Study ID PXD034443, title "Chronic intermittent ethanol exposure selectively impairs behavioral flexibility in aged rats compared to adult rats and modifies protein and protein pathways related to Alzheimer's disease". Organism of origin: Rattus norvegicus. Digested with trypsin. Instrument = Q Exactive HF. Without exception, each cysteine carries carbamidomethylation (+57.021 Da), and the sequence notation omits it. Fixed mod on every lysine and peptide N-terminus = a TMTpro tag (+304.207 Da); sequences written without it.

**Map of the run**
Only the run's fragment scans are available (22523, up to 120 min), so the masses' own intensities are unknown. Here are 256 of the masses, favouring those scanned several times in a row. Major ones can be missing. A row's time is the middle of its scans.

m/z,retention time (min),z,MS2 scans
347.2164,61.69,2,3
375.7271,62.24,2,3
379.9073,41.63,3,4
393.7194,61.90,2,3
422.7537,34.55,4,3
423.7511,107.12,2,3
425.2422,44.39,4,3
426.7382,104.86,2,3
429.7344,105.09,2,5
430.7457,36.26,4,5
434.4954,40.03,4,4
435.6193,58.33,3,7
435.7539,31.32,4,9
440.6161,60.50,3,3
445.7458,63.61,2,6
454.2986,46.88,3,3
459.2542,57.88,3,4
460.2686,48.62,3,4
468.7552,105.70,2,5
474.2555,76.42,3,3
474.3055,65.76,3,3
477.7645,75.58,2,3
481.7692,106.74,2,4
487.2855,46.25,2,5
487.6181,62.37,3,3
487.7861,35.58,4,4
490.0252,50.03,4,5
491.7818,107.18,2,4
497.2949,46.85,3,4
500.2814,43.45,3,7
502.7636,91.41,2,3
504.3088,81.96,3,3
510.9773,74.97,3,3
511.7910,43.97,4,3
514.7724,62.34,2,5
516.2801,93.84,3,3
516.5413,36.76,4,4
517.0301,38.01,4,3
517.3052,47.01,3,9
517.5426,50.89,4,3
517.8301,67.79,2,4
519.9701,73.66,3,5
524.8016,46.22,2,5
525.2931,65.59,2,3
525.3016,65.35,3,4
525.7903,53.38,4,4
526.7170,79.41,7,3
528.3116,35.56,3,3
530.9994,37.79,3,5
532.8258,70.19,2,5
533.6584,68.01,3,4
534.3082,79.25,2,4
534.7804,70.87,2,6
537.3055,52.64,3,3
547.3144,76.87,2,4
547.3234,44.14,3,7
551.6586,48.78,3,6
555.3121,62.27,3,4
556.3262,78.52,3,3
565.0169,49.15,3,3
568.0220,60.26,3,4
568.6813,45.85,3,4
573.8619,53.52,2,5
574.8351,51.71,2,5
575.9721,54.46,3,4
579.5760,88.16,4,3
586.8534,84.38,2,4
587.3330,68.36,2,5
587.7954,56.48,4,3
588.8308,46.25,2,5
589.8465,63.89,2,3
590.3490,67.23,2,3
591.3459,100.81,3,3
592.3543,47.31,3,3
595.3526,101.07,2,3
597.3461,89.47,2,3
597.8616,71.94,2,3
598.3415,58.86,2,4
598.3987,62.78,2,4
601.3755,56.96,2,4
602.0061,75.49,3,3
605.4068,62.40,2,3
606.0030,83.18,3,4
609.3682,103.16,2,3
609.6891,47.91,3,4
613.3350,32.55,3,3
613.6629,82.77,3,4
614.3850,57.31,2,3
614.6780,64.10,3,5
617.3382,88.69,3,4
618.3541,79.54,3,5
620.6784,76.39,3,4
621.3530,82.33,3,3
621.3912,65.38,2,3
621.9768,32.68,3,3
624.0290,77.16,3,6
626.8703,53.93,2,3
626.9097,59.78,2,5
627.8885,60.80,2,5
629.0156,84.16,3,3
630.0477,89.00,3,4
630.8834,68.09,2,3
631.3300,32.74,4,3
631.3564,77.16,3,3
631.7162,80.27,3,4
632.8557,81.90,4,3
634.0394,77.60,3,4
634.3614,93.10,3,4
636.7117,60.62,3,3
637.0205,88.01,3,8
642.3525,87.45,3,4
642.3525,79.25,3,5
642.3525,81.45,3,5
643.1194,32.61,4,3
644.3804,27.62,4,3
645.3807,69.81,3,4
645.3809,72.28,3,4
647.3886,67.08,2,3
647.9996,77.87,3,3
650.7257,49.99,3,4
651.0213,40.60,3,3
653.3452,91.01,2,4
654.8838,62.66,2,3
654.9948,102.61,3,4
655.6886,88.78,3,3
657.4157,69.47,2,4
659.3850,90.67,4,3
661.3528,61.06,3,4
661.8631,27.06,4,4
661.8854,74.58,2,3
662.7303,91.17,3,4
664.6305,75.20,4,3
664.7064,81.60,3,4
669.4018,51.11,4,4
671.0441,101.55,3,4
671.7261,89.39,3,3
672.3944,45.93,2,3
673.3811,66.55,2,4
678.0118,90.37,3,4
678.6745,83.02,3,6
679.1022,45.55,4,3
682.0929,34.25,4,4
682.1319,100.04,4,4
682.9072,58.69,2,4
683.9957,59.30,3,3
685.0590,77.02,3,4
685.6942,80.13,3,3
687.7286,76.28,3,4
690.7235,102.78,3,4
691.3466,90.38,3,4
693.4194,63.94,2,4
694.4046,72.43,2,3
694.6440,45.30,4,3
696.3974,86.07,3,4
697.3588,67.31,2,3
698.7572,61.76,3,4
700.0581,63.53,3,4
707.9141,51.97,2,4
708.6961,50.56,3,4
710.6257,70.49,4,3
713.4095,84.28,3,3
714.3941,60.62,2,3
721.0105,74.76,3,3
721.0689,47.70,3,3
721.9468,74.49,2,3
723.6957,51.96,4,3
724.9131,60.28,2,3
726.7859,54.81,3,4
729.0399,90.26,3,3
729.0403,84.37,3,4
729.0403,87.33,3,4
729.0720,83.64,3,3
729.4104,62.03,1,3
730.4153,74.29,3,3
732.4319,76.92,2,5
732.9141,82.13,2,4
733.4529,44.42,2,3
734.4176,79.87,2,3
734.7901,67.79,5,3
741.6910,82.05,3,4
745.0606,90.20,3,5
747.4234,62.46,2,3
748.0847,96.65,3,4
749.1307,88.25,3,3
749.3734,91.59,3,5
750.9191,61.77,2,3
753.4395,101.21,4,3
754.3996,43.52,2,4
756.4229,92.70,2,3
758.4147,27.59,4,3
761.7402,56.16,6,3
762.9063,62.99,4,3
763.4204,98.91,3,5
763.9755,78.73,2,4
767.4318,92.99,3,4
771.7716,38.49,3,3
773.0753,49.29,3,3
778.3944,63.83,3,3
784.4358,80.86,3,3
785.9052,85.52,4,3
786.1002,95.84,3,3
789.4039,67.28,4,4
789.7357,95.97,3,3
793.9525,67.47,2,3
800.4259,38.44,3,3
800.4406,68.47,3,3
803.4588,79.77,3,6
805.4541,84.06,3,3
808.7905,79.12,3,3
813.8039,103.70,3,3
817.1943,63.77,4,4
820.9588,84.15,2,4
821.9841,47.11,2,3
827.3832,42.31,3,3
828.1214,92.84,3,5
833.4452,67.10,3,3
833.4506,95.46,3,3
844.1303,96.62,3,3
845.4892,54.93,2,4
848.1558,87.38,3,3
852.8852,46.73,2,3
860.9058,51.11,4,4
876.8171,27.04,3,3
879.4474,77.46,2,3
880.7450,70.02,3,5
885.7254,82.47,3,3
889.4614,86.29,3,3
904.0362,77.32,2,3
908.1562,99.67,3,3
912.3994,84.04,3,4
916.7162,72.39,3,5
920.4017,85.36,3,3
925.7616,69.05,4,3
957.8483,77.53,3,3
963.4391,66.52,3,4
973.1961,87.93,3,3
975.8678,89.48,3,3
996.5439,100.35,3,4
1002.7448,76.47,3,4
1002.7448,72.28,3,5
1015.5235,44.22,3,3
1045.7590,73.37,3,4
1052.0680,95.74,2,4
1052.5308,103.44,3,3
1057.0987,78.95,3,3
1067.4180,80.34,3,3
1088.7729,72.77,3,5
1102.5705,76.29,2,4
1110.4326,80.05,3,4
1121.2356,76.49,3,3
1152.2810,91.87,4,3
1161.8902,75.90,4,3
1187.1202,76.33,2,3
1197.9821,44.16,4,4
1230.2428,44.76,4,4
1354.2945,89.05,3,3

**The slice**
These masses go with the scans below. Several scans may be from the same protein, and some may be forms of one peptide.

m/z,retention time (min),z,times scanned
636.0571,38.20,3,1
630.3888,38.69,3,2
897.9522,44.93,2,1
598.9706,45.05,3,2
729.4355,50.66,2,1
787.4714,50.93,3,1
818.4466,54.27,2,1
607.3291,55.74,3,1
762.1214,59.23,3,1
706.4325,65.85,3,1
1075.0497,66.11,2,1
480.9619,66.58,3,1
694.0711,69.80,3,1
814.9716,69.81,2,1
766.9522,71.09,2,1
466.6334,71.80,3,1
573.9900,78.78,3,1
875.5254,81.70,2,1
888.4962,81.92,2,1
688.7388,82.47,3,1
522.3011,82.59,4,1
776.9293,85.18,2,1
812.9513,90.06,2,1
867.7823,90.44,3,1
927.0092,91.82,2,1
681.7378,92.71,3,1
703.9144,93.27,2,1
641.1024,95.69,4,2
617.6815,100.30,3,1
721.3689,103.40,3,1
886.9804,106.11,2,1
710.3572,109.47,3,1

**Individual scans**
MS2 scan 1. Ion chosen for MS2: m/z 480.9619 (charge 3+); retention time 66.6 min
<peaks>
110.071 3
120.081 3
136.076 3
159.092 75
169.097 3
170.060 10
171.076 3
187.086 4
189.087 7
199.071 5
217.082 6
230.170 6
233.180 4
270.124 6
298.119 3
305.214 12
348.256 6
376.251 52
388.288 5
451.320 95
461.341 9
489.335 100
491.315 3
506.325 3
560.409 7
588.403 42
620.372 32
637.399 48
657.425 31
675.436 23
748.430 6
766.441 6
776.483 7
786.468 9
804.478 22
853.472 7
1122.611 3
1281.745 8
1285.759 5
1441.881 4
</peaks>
Match: ALVSEWK
Est. probability: 99%
Peak identities:
y(1) +K: 451.320
y(2) +W: 637.399
y(3) +E: 766.441
y(4) +S: 853.472
b(1) +A: 376.251
b(2) +L: 489.335
b(3) +V: 588.403
b(4) +S: 675.436
b(5) +E: 804.478
y(2)-17: 620.372
y(3)-18: 748.430
b(4)-18: 657.425
b(5)-18: 786.468
a(1): 348.256
a(2): 461.341
a(3): 560.409
a(5): 776.483
int. SE-28: 189.087
int. SE-18: 199.071
int. SE: 217.082
immonium W: 159.092
cleaved tag: 305.214

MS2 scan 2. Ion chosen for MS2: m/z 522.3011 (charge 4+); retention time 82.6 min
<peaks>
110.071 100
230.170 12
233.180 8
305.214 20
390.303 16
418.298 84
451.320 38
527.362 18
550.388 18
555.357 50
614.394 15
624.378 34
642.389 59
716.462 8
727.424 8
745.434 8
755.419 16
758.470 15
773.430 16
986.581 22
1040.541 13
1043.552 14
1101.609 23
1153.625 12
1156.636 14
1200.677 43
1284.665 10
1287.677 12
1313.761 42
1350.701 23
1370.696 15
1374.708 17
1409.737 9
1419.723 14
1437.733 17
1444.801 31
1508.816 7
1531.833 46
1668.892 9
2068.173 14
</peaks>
Match: LHSMIVDLDSVVK + a sodium ion in place of a proton (+21.982 Da) (site open)
Est. probability: 90%
Peak identities:
y(1) +K: 451.320
y(2) +V: 550.388
y(6): 986.581
y(7) +D: 1101.609
y(8) +V: 1200.677
y(9) +I: 1313.761
y(10) +M: 1444.801
y(11) +S: 1531.833
y(12) +H: 1668.892
b(1) +L: 418.298
b(2) +H: 555.357
b(3) +S: 642.389
b(4) +M: 773.430
b(9): 1350.701
b(10) +S: 1437.733
b(3)-18: 624.378
b(4)-18: 755.419
b(10)-18: 1419.723
a(1): 390.303
a(2): 527.362
a(3): 614.394
a(4): 745.434
a(10): 1409.737
immonium H: 110.071
cleaved tag: 305.214

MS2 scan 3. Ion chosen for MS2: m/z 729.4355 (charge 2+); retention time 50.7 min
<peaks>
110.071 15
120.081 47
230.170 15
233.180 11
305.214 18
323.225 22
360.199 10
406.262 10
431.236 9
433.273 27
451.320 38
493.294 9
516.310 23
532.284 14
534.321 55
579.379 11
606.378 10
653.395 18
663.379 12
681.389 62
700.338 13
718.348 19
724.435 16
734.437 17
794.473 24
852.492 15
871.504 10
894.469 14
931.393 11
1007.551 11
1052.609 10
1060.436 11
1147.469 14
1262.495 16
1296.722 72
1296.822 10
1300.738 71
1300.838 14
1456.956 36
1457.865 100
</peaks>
Match: TSIQCLK
Est. probability: 99%
Peak identities:
y(1) +K: 451.320
y(3) +CL: 724.435
y(4) +Q: 852.492
y(6) +SI: 1052.609
b(1) +T: 406.262
b(2) +S: 493.294
b(3) +I: 606.378
b(4) +Q: 734.437
b(5) +C: 894.469
b(6) +L: 1007.551
precursor: 1457.865
cleaved tag: 305.214

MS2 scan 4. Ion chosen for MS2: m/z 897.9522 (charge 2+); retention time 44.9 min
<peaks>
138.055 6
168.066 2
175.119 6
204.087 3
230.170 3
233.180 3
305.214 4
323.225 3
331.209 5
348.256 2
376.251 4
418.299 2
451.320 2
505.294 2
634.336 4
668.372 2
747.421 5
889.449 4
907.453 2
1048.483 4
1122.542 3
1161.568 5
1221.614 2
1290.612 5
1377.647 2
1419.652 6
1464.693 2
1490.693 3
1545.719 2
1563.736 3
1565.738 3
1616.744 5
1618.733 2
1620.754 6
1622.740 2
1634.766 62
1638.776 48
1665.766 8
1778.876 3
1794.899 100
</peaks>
Match: AEELCSQVNEGVR
Est. probability: 99%
Peak identities:
y(1) +R: 175.119
y(3) +GV: 331.209
y(9): 1048.483
y(10) +L: 1161.568
y(11) +E: 1290.612
y(12) +E: 1419.652
b(1) +A: 376.251
b(2) +E: 505.294
b(3) +E: 634.336
b(4) +L: 747.421
b(5) +C: 907.453
b(7) +SQ: 1122.542
b(8) +V: 1221.614
b(10) +NE: 1464.693
a(1): 348.256
precursor: 1794.899
cleaved tag: 305.214

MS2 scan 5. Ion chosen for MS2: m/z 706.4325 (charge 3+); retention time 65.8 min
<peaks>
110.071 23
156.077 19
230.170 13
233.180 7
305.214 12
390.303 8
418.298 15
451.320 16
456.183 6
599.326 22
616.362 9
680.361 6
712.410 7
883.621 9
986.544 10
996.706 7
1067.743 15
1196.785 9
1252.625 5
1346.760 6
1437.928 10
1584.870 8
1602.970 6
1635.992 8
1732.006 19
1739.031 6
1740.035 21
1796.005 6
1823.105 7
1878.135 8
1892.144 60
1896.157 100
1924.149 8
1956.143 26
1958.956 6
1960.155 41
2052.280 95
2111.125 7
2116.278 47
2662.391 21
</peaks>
Match: LM[Oxidation]DQLEALKK
Est. probability: 90%
Peak identities:
y(1) +K: 451.320
y(2) +K: 883.621
y(3) +L: 996.706
y(4) +A: 1067.743
y(5) +E: 1196.785
y(7) +QL: 1437.928
b(1) +L: 418.298
b(3) +M[Oxidation]D: 680.361
y(9)-64: 1635.992
b(3)-64: 616.362
b(6)-64: 986.544
b(9)-64: 1602.970
a(1): 390.303
cleaved tag: 305.214

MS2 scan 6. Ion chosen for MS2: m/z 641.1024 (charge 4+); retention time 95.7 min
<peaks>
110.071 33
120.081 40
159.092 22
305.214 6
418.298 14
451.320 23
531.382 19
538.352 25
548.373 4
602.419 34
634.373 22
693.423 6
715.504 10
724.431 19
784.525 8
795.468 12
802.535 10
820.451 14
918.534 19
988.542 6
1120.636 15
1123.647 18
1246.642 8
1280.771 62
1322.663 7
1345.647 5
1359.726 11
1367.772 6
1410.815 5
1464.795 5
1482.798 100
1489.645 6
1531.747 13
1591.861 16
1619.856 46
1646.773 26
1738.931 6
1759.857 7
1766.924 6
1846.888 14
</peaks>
Match: LIALSIDSVEDHFAWSK + a sodium ion in place of a proton (+21.982 Da) (site open)
Est. probability: 90%
Peak identities:
y(1) +K: 451.320
y(2) +S: 538.352
y(3) +W: 724.431
y(4) +A: 795.468
y(8): 1345.647
y(10) +SV: 1531.747
y(11) +D: 1646.773
y(12) +I: 1759.857
y(13) +S: 1846.888
b(1) +L: 418.298
b(2) +I: 531.382
b(3) +A: 602.419
b(4) +L: 715.504
b(5) +S: 802.535
b(11): 1482.798
b(12) +H: 1619.856
b(13) +F: 1766.924
b(5)-18: 784.525
b(11)-18: 1464.795
a(12): 1591.861
a(13): 1738.931
immonium H: 110.071
immonium F: 120.081
immonium W: 159.092
cleaved tag: 305.214

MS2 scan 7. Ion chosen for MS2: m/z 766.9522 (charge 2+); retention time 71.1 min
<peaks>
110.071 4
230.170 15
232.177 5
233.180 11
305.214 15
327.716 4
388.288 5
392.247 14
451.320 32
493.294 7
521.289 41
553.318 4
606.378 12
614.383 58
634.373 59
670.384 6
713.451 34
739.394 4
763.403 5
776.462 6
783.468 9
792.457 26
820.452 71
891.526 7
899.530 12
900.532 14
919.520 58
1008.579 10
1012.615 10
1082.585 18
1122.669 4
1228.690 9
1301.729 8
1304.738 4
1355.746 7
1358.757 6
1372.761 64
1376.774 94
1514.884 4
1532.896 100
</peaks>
Match: SELWVYK
Est. probability: 99%
Peak identities:
y(1) +K: 451.320
y(2) +Y: 614.383
y(3) +V: 713.451
y(4) +W: 899.530
y(5) +L: 1012.615
b(1) +S: 392.247
b(2) +E: 521.289
b(3) +L: 634.373
b(4) +W: 820.452
b(5) +V: 919.520
b(6) +Y: 1082.585
a(2): 493.294
a(3): 606.378
a(4): 792.457
a(5): 891.526
precursor: 1532.896
cleaved tag: 305.214

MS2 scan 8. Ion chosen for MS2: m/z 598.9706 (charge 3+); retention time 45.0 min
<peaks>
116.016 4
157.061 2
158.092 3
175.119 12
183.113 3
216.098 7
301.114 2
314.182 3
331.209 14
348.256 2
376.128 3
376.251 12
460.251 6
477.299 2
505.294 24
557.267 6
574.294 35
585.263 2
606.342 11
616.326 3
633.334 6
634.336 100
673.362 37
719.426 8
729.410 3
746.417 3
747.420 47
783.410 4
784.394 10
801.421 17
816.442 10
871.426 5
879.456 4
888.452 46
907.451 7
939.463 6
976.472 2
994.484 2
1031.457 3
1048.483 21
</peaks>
Same neutral mass as scan 4, in a different charge state and at about the same time. The peaks in common include that scan's b(1), b(2), b(3), b(4), b(5), y(1), y(3) and y(9).
Match: AEELCSQVNEGVR
Est. probability: 99%
Peak identities:
y(1) +R: 175.119
y(3) +GV: 331.209
y(4) +E: 460.251
y(5) +N: 574.294
y(6) +V: 673.362
y(7) +Q: 801.421
y(8) +S: 888.452
y(9) +C: 1048.483
b(1) +A: 376.251
b(2) +E: 505.294
b(3) +E: 634.336
b(4) +L: 747.420
b(5) +C: 907.451
b(6) +S: 994.484
y(1)-17: 158.092
y(3)-17: 314.182
y(5)-17: 557.267
y(7)-18: 783.410
y(7)-17: 784.394
y(8)-17: 871.426
y(9)-17: 1031.457
b(3)-18: 616.326
b(4)-18: 729.410
b(6)-18: 976.472
a(1): 348.256
a(2): 477.299
a(3): 606.342
a(4): 719.426
a(5): 879.456
int. SQ: 216.098
int. NEG: 301.114
int. CSQ: 376.128

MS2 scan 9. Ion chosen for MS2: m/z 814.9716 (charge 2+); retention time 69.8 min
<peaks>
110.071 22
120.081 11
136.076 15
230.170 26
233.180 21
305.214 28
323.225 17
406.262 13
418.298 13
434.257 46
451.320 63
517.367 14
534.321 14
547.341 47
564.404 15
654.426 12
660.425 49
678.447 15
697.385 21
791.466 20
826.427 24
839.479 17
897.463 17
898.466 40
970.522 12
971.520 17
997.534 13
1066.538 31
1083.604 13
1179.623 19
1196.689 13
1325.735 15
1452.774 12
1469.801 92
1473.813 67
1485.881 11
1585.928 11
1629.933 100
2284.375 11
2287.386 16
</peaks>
Match: ELIMCNIK
Est. probability: 99%
Peak identities:
y(1) +K: 451.320
y(2) +I: 564.404
y(3) +N: 678.447
b(1) +E: 434.257
b(2) +L: 547.341
b(3) +I: 660.425
b(4) +M: 791.466
a(1): 406.262
cleaved tag: 305.214

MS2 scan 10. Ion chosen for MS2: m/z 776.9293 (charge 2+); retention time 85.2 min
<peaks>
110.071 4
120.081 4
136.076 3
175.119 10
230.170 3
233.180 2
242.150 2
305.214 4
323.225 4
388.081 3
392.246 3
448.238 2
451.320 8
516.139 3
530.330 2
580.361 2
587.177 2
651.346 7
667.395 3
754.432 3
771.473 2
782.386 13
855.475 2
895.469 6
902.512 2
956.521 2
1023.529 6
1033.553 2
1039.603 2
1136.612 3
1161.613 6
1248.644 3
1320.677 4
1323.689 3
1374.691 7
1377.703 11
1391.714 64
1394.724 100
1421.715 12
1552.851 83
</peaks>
Match: SGAMMLQLLER
Est. probability: 99%
Peak identities:
y(1) +R: 175.119
y(4) +LLE: 530.330
y(6) +LQ: 771.473
y(7) +M: 902.512
y(8) +M: 1033.553
y(10) +GA: 1161.613
b(1) +S: 392.246
b(4) +GAM: 651.346
b(5) +M: 782.386
b(6) +L: 895.469
b(7) +Q: 1023.529
b(8) +L: 1136.612
precursor: 1552.851
cleaved tag: 305.214

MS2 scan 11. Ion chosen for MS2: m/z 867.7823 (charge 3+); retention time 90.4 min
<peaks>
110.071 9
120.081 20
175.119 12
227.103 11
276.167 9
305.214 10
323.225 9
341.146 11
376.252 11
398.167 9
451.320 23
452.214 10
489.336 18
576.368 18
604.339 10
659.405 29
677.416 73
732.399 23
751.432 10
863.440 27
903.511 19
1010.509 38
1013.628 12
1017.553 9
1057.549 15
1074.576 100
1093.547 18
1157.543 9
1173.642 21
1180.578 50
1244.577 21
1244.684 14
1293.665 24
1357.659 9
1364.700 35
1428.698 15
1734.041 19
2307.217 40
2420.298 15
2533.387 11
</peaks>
Match: ALSTPENGVALSM[Oxidation]FMQNTLTR
Est. probability: 99%
Peak identities:
y(1) +R: 175.119
y(2) +T: 276.167
y(5) +NTL: 604.339
y(6) +Q: 732.399
y(7) +M: 863.440
y(8) +F: 1010.509
y(9) +M[Oxidation]: 1157.543
y(10) +S: 1244.577
y(11) +L: 1357.659
y(12) +A: 1428.698
b(1) +A: 376.252
b(2) +L: 489.336
b(3) +S: 576.368
b(4) +T: 677.416
b(6) +PE: 903.511
b(7) +N: 1017.553
b(8) +G: 1074.576
b(9) +V: 1173.642
b(10) +A: 1244.684
y(9)-64: 1093.547
y(10)-64: 1180.578
y(11)-64: 1293.665
y(12)-64: 1364.700
b(4)-18: 659.405
b(8)-17: 1057.549
int. PE: 227.103
int. PEN: 341.146
int. PENG: 398.167
immonium F: 120.081
cleaved tag: 305.214

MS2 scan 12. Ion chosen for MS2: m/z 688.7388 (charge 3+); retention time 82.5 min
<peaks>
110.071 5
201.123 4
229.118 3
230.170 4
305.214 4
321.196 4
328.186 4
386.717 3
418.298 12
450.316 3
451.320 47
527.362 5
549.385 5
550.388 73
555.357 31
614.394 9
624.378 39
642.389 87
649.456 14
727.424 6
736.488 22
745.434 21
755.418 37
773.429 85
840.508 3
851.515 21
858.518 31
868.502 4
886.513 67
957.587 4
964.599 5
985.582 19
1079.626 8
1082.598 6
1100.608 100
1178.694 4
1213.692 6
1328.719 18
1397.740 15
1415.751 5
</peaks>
Compared with scan 2, the neutral mass is about 21.98 Da lighter. Shared peaks include that scan's b(1), b(2), b(3), b(4), y(1) and y(2). Shifted by that mass: that scan's b(9) to 1328.719, b(10) to 1415.751, y(6) to 964.599, y(7) to 1079.626, y(8) to 1178.694.
Match: LHSMIVDLDSVVK
Est. probability: 99%
Peak identities:
y(1) +K: 451.320
y(2) +V: 550.388
y(3) +V: 649.456
y(4) +S: 736.488
y(5) +D: 851.515
y(6) +L: 964.599
y(7) +D: 1079.626
y(8) +V: 1178.694
b(1) +L: 418.298
b(2) +H: 555.357
b(3) +S: 642.389
b(4) +M: 773.429
b(5) +I: 886.513
b(6) +V: 985.582
b(7) +D: 1100.608
b(8) +L: 1213.692
b(9) +D: 1328.719
b(10) +S: 1415.751
b(3)-18: 624.378
b(5)-18: 868.502
b(7)-18: 1082.598
b(10)-18: 1397.740
a(2): 527.362
a(3): 614.394
a(4): 745.434
a(5): 858.518
a(6): 957.587
int. DL-28: 201.123
int. DL: 229.118
int. IVD: 328.186
immonium H: 110.071
cleaved tag: 305.214

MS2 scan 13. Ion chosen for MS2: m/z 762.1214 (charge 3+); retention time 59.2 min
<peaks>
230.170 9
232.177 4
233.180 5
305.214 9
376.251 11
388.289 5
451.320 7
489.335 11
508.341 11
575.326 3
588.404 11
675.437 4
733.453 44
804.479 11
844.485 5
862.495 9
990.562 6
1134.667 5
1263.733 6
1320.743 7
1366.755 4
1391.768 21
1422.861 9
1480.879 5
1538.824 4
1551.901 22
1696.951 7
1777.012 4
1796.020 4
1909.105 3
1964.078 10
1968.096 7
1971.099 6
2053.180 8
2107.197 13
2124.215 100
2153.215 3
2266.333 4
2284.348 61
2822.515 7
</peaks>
Against scan 1, the neutral mass is about 843.48 Da heavier. The peaks in common include scan 1's b(1), b(2), b(3), b(4), b(5) and y(1). Moved by the same mass: that scan's y(2) to 1480.879 (y(7) here), y(4) to 1696.951 (y(9) here).
Match: ALVSEWKEPQGK
Est. probability: 99%
Peak identities:
y(1) +K: 451.320
y(2) +G: 508.341
y(4) +PQ: 733.453
y(5) +E: 862.495
y(7) +WK: 1480.879
y(9) +SE: 1696.951
y(10) +V: 1796.020
y(11) +L: 1909.105
b(1) +A: 376.251
b(2) +L: 489.335
b(3) +V: 588.404
b(4) +S: 675.437
b(5) +E: 804.479
b(6) +W: 990.562
b(7) +K: 1422.861
b(8) +E: 1551.901
b(10) +PQ: 1777.012
y(5)-18: 844.485
precursor: 2284.348
cleaved tag: 305.214

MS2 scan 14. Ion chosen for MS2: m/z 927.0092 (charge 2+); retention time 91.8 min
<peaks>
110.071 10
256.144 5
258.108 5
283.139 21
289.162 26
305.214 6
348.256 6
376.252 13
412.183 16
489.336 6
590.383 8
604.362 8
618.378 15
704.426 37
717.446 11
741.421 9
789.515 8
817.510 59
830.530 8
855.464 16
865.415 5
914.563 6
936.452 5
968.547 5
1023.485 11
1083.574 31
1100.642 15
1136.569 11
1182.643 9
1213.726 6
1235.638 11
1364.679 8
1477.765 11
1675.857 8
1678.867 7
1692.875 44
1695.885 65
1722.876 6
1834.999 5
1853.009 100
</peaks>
Match: ALEVLSAGGLFSDGGR
Est. probability: 99%
Peak identities:
y(3) +GGR: 289.162
y(9): 865.415
y(10) +A: 936.452
y(11) +S: 1023.485
y(12) +L: 1136.569
y(13) +V: 1235.638
y(14) +E: 1364.679
y(15) +L: 1477.765
b(1) +A: 376.252
b(2) +L: 489.336
b(3) +E: 618.378
b(4) +V: 717.446
b(5) +L: 830.530
a(1): 348.256
a(3): 590.383
precursor: 1853.009
cleaved tag: 305.214

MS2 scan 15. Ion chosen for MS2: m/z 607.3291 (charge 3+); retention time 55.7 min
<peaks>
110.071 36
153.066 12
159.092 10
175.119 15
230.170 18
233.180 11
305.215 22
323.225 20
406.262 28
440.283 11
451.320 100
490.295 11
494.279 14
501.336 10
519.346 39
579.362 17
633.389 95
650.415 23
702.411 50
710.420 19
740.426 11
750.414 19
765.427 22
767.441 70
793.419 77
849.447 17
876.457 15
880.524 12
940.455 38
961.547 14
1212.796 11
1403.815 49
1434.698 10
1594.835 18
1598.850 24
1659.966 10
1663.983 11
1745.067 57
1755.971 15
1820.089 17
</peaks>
Match: TLNCM[Oxidation]IGQMK
Est. probability: 99%
Peak identities:
y(1) +K: 451.320
y(3) +QM: 710.420
y(4) +G: 767.441
y(5) +I: 880.524
b(1) +T: 406.262
b(2) +L: 519.346
b(3) +N: 633.389
b(4) +C: 793.419
b(5) +M[Oxidation]: 940.455
y(4)-17: 750.414
b(2)-18: 501.336
b(5)-64: 876.457
a(4): 765.427
cleaved tag: 305.215

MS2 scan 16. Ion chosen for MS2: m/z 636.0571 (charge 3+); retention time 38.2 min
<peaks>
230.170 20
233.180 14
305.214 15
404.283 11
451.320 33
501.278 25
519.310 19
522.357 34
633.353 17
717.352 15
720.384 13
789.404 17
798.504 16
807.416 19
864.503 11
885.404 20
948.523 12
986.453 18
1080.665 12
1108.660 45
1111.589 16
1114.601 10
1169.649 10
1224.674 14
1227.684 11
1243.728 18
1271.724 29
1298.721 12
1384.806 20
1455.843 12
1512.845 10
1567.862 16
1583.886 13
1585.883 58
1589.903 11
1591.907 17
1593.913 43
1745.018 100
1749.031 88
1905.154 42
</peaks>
Match: KNQEYIAK
Est. probability: 99%
Peak identities:
y(1) +K: 451.320
y(2) +A: 522.357
y(4) +YI: 798.504
y(7) +NQE: 1169.649
b(4): 1108.660
b(5) +Y: 1271.724
b(6) +I: 1384.806
b(7) +A: 1455.843
a(4): 1080.665
a(5): 1243.728
cleaved tag: 305.214

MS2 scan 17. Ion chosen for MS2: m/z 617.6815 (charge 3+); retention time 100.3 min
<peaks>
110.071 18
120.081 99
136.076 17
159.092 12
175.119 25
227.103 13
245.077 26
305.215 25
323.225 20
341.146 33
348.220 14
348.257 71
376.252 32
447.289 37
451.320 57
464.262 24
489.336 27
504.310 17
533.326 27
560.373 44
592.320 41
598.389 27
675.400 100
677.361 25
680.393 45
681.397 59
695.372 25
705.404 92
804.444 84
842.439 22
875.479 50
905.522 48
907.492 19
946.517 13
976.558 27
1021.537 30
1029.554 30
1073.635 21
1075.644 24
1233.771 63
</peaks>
Match: AALDEAATVLQAAFR
Est. probability: 99%
Peak identities:
y(1) +R: 175.119
y(4) +AAF: 464.262
y(5) +Q: 592.320
y(6) +L: 705.404
y(8) +TV: 905.522
y(9) +A: 976.558
b(1) +A: 376.252
b(2) +A: 447.289
b(3) +L: 560.373
b(4) +D: 675.400
b(5) +E: 804.444
b(6) +A: 875.479
b(7) +A: 946.517
b(8)-18: 1029.554
a(1): 348.257
int. DE: 245.077
immonium F: 120.081
cleaved tag: 305.215

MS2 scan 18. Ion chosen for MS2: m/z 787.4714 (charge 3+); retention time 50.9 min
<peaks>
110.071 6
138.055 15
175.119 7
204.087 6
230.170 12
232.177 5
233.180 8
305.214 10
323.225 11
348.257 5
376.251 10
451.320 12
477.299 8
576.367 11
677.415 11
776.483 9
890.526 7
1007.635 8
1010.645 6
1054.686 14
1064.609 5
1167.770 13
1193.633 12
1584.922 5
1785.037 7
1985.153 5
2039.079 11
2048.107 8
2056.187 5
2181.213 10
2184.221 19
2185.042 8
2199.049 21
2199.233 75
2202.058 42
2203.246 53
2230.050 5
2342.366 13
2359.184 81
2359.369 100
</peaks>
Match: ATVTVNTSDLGNKK
Est. probability: 99%
Peak identities:
y(1) +K: 451.320
y(4) +GNK: 1054.686
y(5) +L: 1167.770
y(9): 1584.922
y(11) +TV: 1785.037
y(13) +TV: 1985.153
b(1) +A: 376.251
b(2) +T: 477.299
b(3) +V: 576.367
b(4) +T: 677.415
b(5) +V: 776.483
b(6) +N: 890.526
b(9) +TSD: 1193.633
a(1): 348.257
cleaved tag: 305.214

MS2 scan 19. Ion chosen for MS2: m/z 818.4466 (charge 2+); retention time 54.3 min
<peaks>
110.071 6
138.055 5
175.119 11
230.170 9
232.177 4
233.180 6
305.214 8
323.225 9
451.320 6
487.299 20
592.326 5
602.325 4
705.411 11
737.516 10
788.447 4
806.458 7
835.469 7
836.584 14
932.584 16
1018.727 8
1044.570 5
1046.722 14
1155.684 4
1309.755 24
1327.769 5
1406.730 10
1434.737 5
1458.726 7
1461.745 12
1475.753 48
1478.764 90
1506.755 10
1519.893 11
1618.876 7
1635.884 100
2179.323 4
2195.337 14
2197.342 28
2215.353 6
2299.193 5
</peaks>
Match: GTEITVEDQLAR
Est. probability: 90%
Peak identities:
y(1) +R: 175.119
y(4) +QLA: 487.299
y(5) +D: 602.325
y(9): 1044.570
b(3) +GTE: 592.326
b(4) +I: 705.411
b(5) +T: 806.458
b(5)-18: 788.447
precursor: 1635.884
cleaved tag: 305.214

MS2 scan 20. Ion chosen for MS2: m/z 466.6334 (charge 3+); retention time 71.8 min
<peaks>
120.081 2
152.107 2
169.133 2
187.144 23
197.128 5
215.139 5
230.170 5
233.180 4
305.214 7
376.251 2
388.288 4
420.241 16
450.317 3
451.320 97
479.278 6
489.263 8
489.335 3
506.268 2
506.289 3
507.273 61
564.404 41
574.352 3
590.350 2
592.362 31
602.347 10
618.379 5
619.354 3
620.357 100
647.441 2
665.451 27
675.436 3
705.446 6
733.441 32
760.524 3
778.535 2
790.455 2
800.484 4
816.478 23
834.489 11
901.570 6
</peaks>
Match: DSLLTLK
Est. probability: 99%
Peak identities:
y(1) +K: 451.320
y(2) +L: 564.404
y(3) +T: 665.451
y(4) +L: 778.535
b(1) +D: 420.241
b(2) +S: 507.273
b(3) +L: 620.357
b(4) +L: 733.441
b(5) +T: 834.489
y(3)-18: 647.441
y(4)-18: 760.524
b(2)-18: 489.263
b(3)-18: 602.347
b(5)-18: 816.478
a(2): 479.278
a(3): 592.362
a(4): 705.446
int. LT-28: 187.144
int. LT-18: 197.128
int. LT: 215.139
cleaved tag: 305.214

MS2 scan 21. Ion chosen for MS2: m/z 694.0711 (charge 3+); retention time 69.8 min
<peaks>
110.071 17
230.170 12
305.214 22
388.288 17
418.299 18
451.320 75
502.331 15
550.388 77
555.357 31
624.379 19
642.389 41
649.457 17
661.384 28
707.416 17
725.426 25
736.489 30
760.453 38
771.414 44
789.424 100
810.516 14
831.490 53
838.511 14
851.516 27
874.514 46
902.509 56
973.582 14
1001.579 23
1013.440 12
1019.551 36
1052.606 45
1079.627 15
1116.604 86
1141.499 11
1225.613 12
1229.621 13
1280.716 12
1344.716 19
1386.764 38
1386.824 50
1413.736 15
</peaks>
Against scan 12, this peptide measures about 16.00 Da heavier. Shared peaks include scan 12's b(2), b(3), y(1), y(2), y(3), y(4), y(5) and y(7). Shifted by that mass: scan 12's b(4) to 789.424, b(5) to 902.509, b(6) to 1001.579, b(7) to 1116.604, b(9) to 1344.716.
Match: LHSM[Oxidation]IVDLDSVVK
Est. probability: 99%
Peak identities:
y(1) +K: 451.320
y(2) +V: 550.388
y(3) +V: 649.457
y(4) +S: 736.489
y(5) +D: 851.516
y(7) +DL: 1079.627
b(1) +L: 418.299
b(2) +H: 555.357
b(3) +S: 642.389
b(4) +M[Oxidation]: 789.424
b(5) +I: 902.509
b(6) +V: 1001.579
b(7) +D: 1116.604
b(9) +LD: 1344.716
b(3)-18: 624.379
b(4)-64: 725.426
b(4)-18: 771.414
b(5)-64: 838.511
b(7)-64: 1052.606
b(9)-64: 1280.716
b(10)-18: 1413.736
a(5): 874.514
a(6): 973.582
immonium H: 110.071
cleaved tag: 305.214

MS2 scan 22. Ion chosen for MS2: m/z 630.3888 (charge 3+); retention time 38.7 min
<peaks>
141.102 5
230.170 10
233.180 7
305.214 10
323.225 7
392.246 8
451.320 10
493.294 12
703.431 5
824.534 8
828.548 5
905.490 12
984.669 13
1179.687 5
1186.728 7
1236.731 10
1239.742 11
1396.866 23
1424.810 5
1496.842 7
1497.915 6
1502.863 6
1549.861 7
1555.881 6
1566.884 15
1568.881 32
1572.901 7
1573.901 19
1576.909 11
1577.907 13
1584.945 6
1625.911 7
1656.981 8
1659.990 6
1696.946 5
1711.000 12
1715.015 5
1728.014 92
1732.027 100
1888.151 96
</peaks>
Match: STPLSDTKK
Est. probability: 75%
Runners-up: other, probability 25%
Peak identities:
y(1) +K: 451.320
y(3) +TK: 984.669
y(5) +SD: 1186.728
y(7) +PL: 1396.866
y(8) +T: 1497.915
b(1) +S: 392.246
b(2) +T: 493.294
b(4) +PL: 703.431
b(6) +SD: 905.490
cleaved tag: 305.214

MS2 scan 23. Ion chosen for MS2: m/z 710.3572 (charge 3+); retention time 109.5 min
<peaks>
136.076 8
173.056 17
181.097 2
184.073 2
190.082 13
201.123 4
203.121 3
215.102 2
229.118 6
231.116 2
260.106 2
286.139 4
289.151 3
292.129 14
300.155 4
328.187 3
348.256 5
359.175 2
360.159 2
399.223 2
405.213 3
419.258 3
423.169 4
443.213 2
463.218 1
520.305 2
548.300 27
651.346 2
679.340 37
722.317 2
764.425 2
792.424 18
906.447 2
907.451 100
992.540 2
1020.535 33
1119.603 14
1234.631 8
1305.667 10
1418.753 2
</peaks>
Match: NEMLDIVDAIYQMVGN
Est. probability: 99%
Peak identities:
y(2) +GN: 190.082
y(3) +V: 289.151
b(1) +N: 419.258
b(2) +E: 548.300
b(3) +M: 679.340
b(4) +L: 792.424
b(5) +D: 907.451
b(6) +I: 1020.535
b(7) +V: 1119.603
b(8) +D: 1234.631
b(9) +A: 1305.667
b(10) +I: 1418.753
y(2)-17: 173.056
a(2): 520.305
a(3): 651.346
a(4): 764.425
a(6): 992.540
int. LD-28: 201.123
int. MV-28: 203.121
int. VD: 215.102
int. LD: 229.118
int. MV: 231.116
int. QM: 260.106
int. VDA: 286.139
int. YQ: 292.129
int. DAI: 300.155
int. DIV: 328.187
int. QMV: 359.175
int. MLD: 360.159
int. IVDA: 399.223
int. IYQ: 405.213
int. YQM: 423.169
int. DIVD: 443.213
int. DAIY: 463.218
immonium Y: 136.076

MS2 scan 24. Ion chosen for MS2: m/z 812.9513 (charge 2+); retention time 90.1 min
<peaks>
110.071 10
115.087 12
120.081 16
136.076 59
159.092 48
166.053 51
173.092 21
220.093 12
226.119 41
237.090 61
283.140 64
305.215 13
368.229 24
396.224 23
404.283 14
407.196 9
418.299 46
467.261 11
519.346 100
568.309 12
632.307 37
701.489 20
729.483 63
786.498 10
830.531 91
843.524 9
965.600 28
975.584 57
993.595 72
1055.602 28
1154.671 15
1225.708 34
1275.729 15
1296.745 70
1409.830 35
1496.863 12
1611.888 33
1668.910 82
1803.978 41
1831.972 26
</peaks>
Match: LTPITYPQGLAM[Oxidation]
Est. probability: 99%
Peak identities:
y(1) +M[Oxidation]: 166.053
y(2) +A: 237.090
y(4) +GL: 407.196
y(6) +PQ: 632.307
b(1) +L: 418.299
b(2) +T: 519.346
b(4) +PI: 729.483
b(5) +T: 830.531
b(6) +Y: 993.595
b(9) +PQG: 1275.729
y(2)-64: 173.092
y(6)-64: 568.309
b(6)-18: 975.584
a(4): 701.489
a(6): 965.600
int. PQ: 226.119
int. PQG: 283.140
int. PQGL: 396.224
int. PQGLA: 467.261
immonium Y: 136.076
cleaved tag: 305.215

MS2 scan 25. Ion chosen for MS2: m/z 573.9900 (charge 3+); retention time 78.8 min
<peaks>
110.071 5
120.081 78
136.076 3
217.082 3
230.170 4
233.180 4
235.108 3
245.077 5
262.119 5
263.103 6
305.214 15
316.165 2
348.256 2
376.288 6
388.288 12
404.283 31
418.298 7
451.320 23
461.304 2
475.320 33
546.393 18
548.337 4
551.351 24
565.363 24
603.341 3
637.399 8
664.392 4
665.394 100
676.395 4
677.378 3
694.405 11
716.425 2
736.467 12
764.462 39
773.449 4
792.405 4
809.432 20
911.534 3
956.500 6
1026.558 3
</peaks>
Match: VFNVFDENK
Est. probability: 99%
Peak identities:
y(1) +K: 451.320
y(2) +N: 565.363
y(3) +E: 694.405
y(4) +D: 809.432
y(5) +F: 956.500
b(1) +V: 404.283
b(2) +F: 551.351
b(3) +N: 665.394
b(4) +V: 764.462
b(5) +F: 911.534
b(6) +D: 1026.558
y(2)-17: 548.337
y(3)-18: 676.395
y(3)-17: 677.378
y(4)-17: 792.405
a(1): 376.288
a(3): 637.399
a(4): 736.467
int. DE-28: 217.082
int. FD-28: 235.108
int. DE: 245.077
int. FN: 262.119
int. FD: 263.103
immonium F: 120.081
cleaved tag: 305.214

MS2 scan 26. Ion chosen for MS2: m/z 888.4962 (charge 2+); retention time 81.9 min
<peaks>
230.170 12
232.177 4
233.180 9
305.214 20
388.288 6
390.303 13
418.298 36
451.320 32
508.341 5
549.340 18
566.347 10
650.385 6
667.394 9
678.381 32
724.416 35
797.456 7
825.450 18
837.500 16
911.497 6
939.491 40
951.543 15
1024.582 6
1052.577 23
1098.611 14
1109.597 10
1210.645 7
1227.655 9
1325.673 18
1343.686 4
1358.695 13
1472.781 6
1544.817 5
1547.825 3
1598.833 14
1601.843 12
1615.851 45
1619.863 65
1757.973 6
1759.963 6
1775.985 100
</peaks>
Match: LMEFNLGTDK
Est. probability: 99%
Peak identities:
y(1) +K: 451.320
y(2) +D: 566.347
y(3) +T: 667.394
y(4) +G: 724.416
y(5) +L: 837.500
y(6) +N: 951.543
y(7) +F: 1098.611
y(8) +E: 1227.655
y(9) +M: 1358.695
b(1) +L: 418.298
b(2) +M: 549.340
b(3) +E: 678.381
b(4) +F: 825.450
b(5) +N: 939.491
b(6) +L: 1052.577
b(7) +G: 1109.597
b(8) +T: 1210.645
b(9) +D: 1325.673
a(1): 390.303
a(3): 650.385
a(4): 797.456
a(5): 911.497
a(6): 1024.582
precursor: 1775.985
cleaved tag: 305.214

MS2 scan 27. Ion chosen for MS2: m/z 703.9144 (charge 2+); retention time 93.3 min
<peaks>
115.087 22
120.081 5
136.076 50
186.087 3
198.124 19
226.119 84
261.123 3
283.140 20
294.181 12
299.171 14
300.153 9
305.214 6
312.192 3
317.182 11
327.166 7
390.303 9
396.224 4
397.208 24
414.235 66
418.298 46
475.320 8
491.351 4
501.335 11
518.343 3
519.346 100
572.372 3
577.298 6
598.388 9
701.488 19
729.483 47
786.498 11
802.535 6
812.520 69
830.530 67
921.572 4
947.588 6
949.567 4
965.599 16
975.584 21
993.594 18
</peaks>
Relative to scan 24, this peptide measures about 218.07 Da lighter. The peaks in common include scan 24's b(1), b(2), b(4), b(5) and b(6). Moved by the same mass: scan 24's y(6) to 414.235 (y(4) here).
Match: LTPITYPQGL
Est. probability: 99%
Peak identities:
y(3) +QGL: 317.182
y(4) +P: 414.235
y(5) +Y: 577.298
b(1) +L: 418.298
b(2) +T: 519.346
b(4) +PI: 729.483
b(5) +T: 830.530
b(6) +Y: 993.594
y(3)-18: 299.171
y(3)-17: 300.153
y(4)-18: 396.224
y(4)-17: 397.208
b(2)-18: 501.335
b(3)-18: 598.388
b(5)-18: 812.520
b(6)-18: 975.584
a(1): 390.303
a(2): 491.351
a(4): 701.488
a(5): 802.535
a(6): 965.599
int. QG: 186.087
int. PQ-28: 198.124
int. PQ: 226.119
int. YP: 261.123
int. PQG: 283.140
int. TPI-18: 294.181
int. TPI: 312.192
immonium Y: 136.076
cleaved tag: 305.214

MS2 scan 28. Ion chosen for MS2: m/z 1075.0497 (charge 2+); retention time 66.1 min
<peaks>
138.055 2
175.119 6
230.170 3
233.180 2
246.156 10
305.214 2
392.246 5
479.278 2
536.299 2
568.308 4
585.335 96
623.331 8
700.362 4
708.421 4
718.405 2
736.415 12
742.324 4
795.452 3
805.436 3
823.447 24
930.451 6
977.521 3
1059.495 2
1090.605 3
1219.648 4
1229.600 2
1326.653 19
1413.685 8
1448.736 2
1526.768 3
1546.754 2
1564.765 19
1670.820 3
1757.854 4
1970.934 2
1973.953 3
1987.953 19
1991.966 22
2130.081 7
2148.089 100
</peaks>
Match: SSGSLSPGLETEDPLEAR
Est. probability: 99%
Peak identities:
y(1) +R: 175.119
y(2) +A: 246.156
y(5) +PLE: 585.335
y(6) +D: 700.362
y(8) +TE: 930.451
y(9) +E: 1059.495
y(11) +GL: 1229.600
y(12) +P: 1326.653
y(13) +S: 1413.685
y(14) +L: 1526.768
y(16) +GS: 1670.820
y(17) +S: 1757.854
b(1) +S: 392.246
b(2) +S: 479.278
b(3) +G: 536.299
b(4) +S: 623.331
b(5) +L: 736.415
b(6) +S: 823.447
b(8) +PG: 977.521
b(9) +L: 1090.605
b(10) +E: 1219.648
b(13) +TED: 1564.765
y(5)-17: 568.308
b(5)-18: 718.405
b(6)-18: 805.436
b(13)-18: 1546.754
a(5): 708.421
a(6): 795.452
cleaved tag: 305.214

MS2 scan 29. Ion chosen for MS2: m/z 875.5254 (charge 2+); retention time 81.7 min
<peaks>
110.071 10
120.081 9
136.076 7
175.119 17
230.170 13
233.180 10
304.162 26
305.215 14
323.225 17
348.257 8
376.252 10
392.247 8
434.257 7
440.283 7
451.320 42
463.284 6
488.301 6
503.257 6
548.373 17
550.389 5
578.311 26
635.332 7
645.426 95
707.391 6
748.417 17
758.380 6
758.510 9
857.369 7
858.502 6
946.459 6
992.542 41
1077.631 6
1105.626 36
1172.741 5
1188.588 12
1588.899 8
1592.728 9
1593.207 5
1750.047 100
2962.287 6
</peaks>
Match: SAN[Deamidated]GLLMLPPK
Est. probability: 99%
Peak identities:
y(1) +K: 451.320
y(2) +P: 548.373
y(3) +P: 645.426
y(4) +L: 758.510
y(8): 1172.741
b(1) +S: 392.247
b(2) +A: 463.284
b(3) +N[Deamidated]: 578.311
b(4) +G: 635.332
b(5) +L: 748.417
b(7) +LM: 992.542
b(8) +L: 1105.626
a(8): 1077.631
precursor: 1750.047
cleaved tag: 305.215

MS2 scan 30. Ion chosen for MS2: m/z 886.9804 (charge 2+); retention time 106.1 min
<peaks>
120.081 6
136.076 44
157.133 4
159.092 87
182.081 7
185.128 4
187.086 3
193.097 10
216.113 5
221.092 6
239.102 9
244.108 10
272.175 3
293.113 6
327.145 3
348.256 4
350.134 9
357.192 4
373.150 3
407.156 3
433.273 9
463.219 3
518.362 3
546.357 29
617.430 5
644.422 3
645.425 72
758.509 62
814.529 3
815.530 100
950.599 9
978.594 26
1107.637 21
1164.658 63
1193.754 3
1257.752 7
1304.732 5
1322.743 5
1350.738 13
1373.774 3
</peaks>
Match: GALVLGYEGWLAGY
Est. probability: 99%
Peak identities:
y(1) +Y: 182.081
y(2) +G: 239.102
b(2) +GA: 433.273
b(3) +L: 546.357
b(4) +V: 645.425
b(5) +L: 758.509
b(6) +G: 815.530
b(7) +Y: 978.594
b(8) +E: 1107.637
b(9) +G: 1164.658
b(10) +W: 1350.738
y(2)-18: 221.092
a(3): 518.362
a(4): 617.430
a(7): 950.599
a(10): 1322.743
int. AL-28: 157.133
int. AL: 185.128
int. GW-28: 216.113
int. GW: 244.108
int. YE: 293.113
int. GYE: 350.134
int. GWL: 357.192
int. EGW: 373.150
int. GYEG: 407.156
int. LGYE: 463.219
immonium Y: 136.076
immonium W: 159.092

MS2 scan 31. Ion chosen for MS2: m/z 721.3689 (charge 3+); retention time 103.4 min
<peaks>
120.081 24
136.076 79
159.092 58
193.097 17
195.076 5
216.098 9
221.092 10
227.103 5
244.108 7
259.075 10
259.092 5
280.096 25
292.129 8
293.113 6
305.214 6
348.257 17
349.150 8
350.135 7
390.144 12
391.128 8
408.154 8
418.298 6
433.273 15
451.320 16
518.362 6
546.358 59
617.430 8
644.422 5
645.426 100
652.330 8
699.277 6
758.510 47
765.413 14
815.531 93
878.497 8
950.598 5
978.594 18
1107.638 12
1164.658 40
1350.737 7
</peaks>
Against scan 30, the neutral mass is about 389.14 Da heavier. The peaks in common include that scan's b(3), b(4), b(5), b(6), b(7), b(8), b(9) and b(10).
Match: GALVLGYEGWLAGYQM[Oxidation]N
Est. probability: 99%
Peak identities:
y(2) +M[Oxidation]N: 280.096
y(3) +Q: 408.154
y(6) +AGY: 699.277
b(2) +GA: 433.273
b(3) +L: 546.358
b(4) +V: 645.426
b(5) +L: 758.510
b(6) +G: 815.531
b(7) +Y: 978.594
b(8) +E: 1107.638
b(9) +G: 1164.658
b(10) +W: 1350.737
y(2)-64: 216.098
y(3)-18: 390.144
y(3)-17: 391.128
a(3): 518.362
a(4): 617.430
a(7): 950.598
int. GY-28: 193.097
int. GY: 221.092
int. GW: 244.108
int. YQ: 292.129
int. YE: 293.113
int. GYQ: 349.150
int. GYE: 350.135
immonium Y: 136.076
immonium W: 159.092
cleaved tag: 305.214

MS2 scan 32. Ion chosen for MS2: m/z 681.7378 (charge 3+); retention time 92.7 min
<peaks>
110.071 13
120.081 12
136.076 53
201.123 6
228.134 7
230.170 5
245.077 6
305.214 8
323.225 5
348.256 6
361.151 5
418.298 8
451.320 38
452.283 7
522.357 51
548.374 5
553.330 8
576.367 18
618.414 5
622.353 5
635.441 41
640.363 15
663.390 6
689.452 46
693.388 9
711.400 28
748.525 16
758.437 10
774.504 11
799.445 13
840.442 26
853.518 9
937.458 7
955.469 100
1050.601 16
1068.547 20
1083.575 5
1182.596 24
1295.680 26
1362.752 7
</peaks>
Match: FTSAEDINLLIAK
Est. probability: 50%
Runners-up: FTSAEDLNLLIAK, probability 50%
Peak identities, assuming the first:
y(1) +K: 451.320
y(2) +A: 522.357
y(3) +I: 635.441
y(4) +L: 748.525
b(1) +F: 452.283
b(2) +T: 553.330
b(3) +S: 640.363
b(4) +A: 711.400
b(5) +E: 840.442
b(6) +D: 955.469
b(7) +I: 1068.547
b(8) +N: 1182.596
b(9) +L: 1295.680
y(3)-17: 618.414
b(3)-18: 622.353
b(4)-18: 693.388
b(6)-18: 937.458
int. IN: 228.134
int. ED: 245.077
immonium F: 120.081
cleaved tag: 305.214

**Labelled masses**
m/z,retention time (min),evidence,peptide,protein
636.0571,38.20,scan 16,KNQEYIAK,Itpr1 (or a close relative)
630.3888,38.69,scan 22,STPLSDTKK (uncertain),-
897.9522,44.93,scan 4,AEELCSQVNEGVR,Itsn1
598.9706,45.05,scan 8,AEELCSQVNEGVR,Itsn1
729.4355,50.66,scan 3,TSIQCLK,Dop1b
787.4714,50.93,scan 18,ATVTVNTSDLGNKK,Itpr1
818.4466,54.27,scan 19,GTEITVEDQLAR,Vdac1
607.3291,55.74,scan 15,TLNCM[Oxidation]IGQMK,Exoc5
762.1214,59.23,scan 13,ALVSEWKEPQGK,a variant or close relative of Ddb1
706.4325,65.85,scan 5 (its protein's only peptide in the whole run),LM[Oxidation]DQLEALKK,Vta1 (rests on one peptide)
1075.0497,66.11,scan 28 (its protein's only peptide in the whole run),SSGSLSPGLETEDPLEAR,Tnks1bp1 (rests on one peptide)
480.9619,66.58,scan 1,ALVSEWK,Ddb1
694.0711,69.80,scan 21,LHSM[Oxidation]IVDLDSVVK,Immt
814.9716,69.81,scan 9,ELIMCNIK,Itsn1
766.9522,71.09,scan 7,SELWVYK,Itpr1
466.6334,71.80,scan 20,DSLLTLK,Itsn1
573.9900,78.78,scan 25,VFNVFDENK,Ncs1
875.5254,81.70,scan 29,SAN[Deamidated]GLLMLPPK,Gphn
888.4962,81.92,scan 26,LMEFNLGTDK,Exoc5
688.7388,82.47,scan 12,LHSMIVDLDSVVK,Immt
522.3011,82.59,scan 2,LHSMIVDLDSVVK with a sodium ion in place of a proton (+21.982 Da) (unlocalised),Immt
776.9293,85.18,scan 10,SGAMMLQLLER,Echdc1
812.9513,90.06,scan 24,LTPITYPQGLAM[Oxidation],Rac1
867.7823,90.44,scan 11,ALSTPENGVALSM[Oxidation]FMQNTLTR,Echdc1
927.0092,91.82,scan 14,ALEVLSAGGLFSDGGR,Faah
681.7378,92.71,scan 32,FTSAEDINLLIAK (I or L uncertain),Ddb1
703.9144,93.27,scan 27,LTPITYPQGL,Rac1
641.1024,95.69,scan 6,"LIALSIDSVEDHFAWSK plus a sodium ion in place of a proton (+21.982 Da), site not determined",Prdx6
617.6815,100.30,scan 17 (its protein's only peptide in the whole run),AALDEAATVLQAAFR,Iqce (rests on one peptide)
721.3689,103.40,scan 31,GALVLGYEGWLAGYQM[Oxidation]N,Vdac1
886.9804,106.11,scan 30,GALVLGYEGWLAGY,Vdac1
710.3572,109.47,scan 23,NEMLDIVDAIYQMVGN,Ncs1

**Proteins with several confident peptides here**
- Scans 1, 13 and 32: 3 peptides of DNA damage-binding protein 1 (Ddb1, Q9ESW0) or of its close relatives.
- Scans 4, 8, 9 and 20: 3 peptides of Intersectin-1 (Itsn1, Q9WVE9). These scans cover residues 562-568, 1279-1286 and 1405-1417 of its 1713 residues.
- Scans 7, 16 and 18: 3 peptides of Inositol 1,4,5-trisphosphate-gated calcium channel ITPR1 (Itpr1, P29994). These scans cover residues 569-576, 1129-1135 and 1873-1886 of its 2750 residues. 1 of the peptides could also come from a close relative.
- Scans 10 and 11: 2 peptides of Ethylmalonyl-CoA decarboxylase (Echdc1, Q6AYG5). These scans cover residues 71-81 and 114-134 of its 299 residues.
- Scans 15 and 26: 2 peptides of Exocyst complex component 5 (Exoc5, P97878). These scans cover residues 321-330 and 539-548 of its 708 residues.
- Scans 19, 30 and 31: 3 peptides of Non-selective voltage-gated ion channel VDAC1 (Vdac1, Q9Z2L0). These scans cover residues 82-93 and 140-156 of its 283 residues.
- Scans 23 and 25: 2 peptides of Neuronal calcium sensor 1 (Ncs1, P62168). These scans cover residues 68-76 and 119-134 of its 190 residues.
- Scans 24 and 27: 2 peptides of Ras-related C3 botulinum toxin substrate 1 (Rac1, Q6RUV5). These scans cover residues 134-145 of its 192 residues.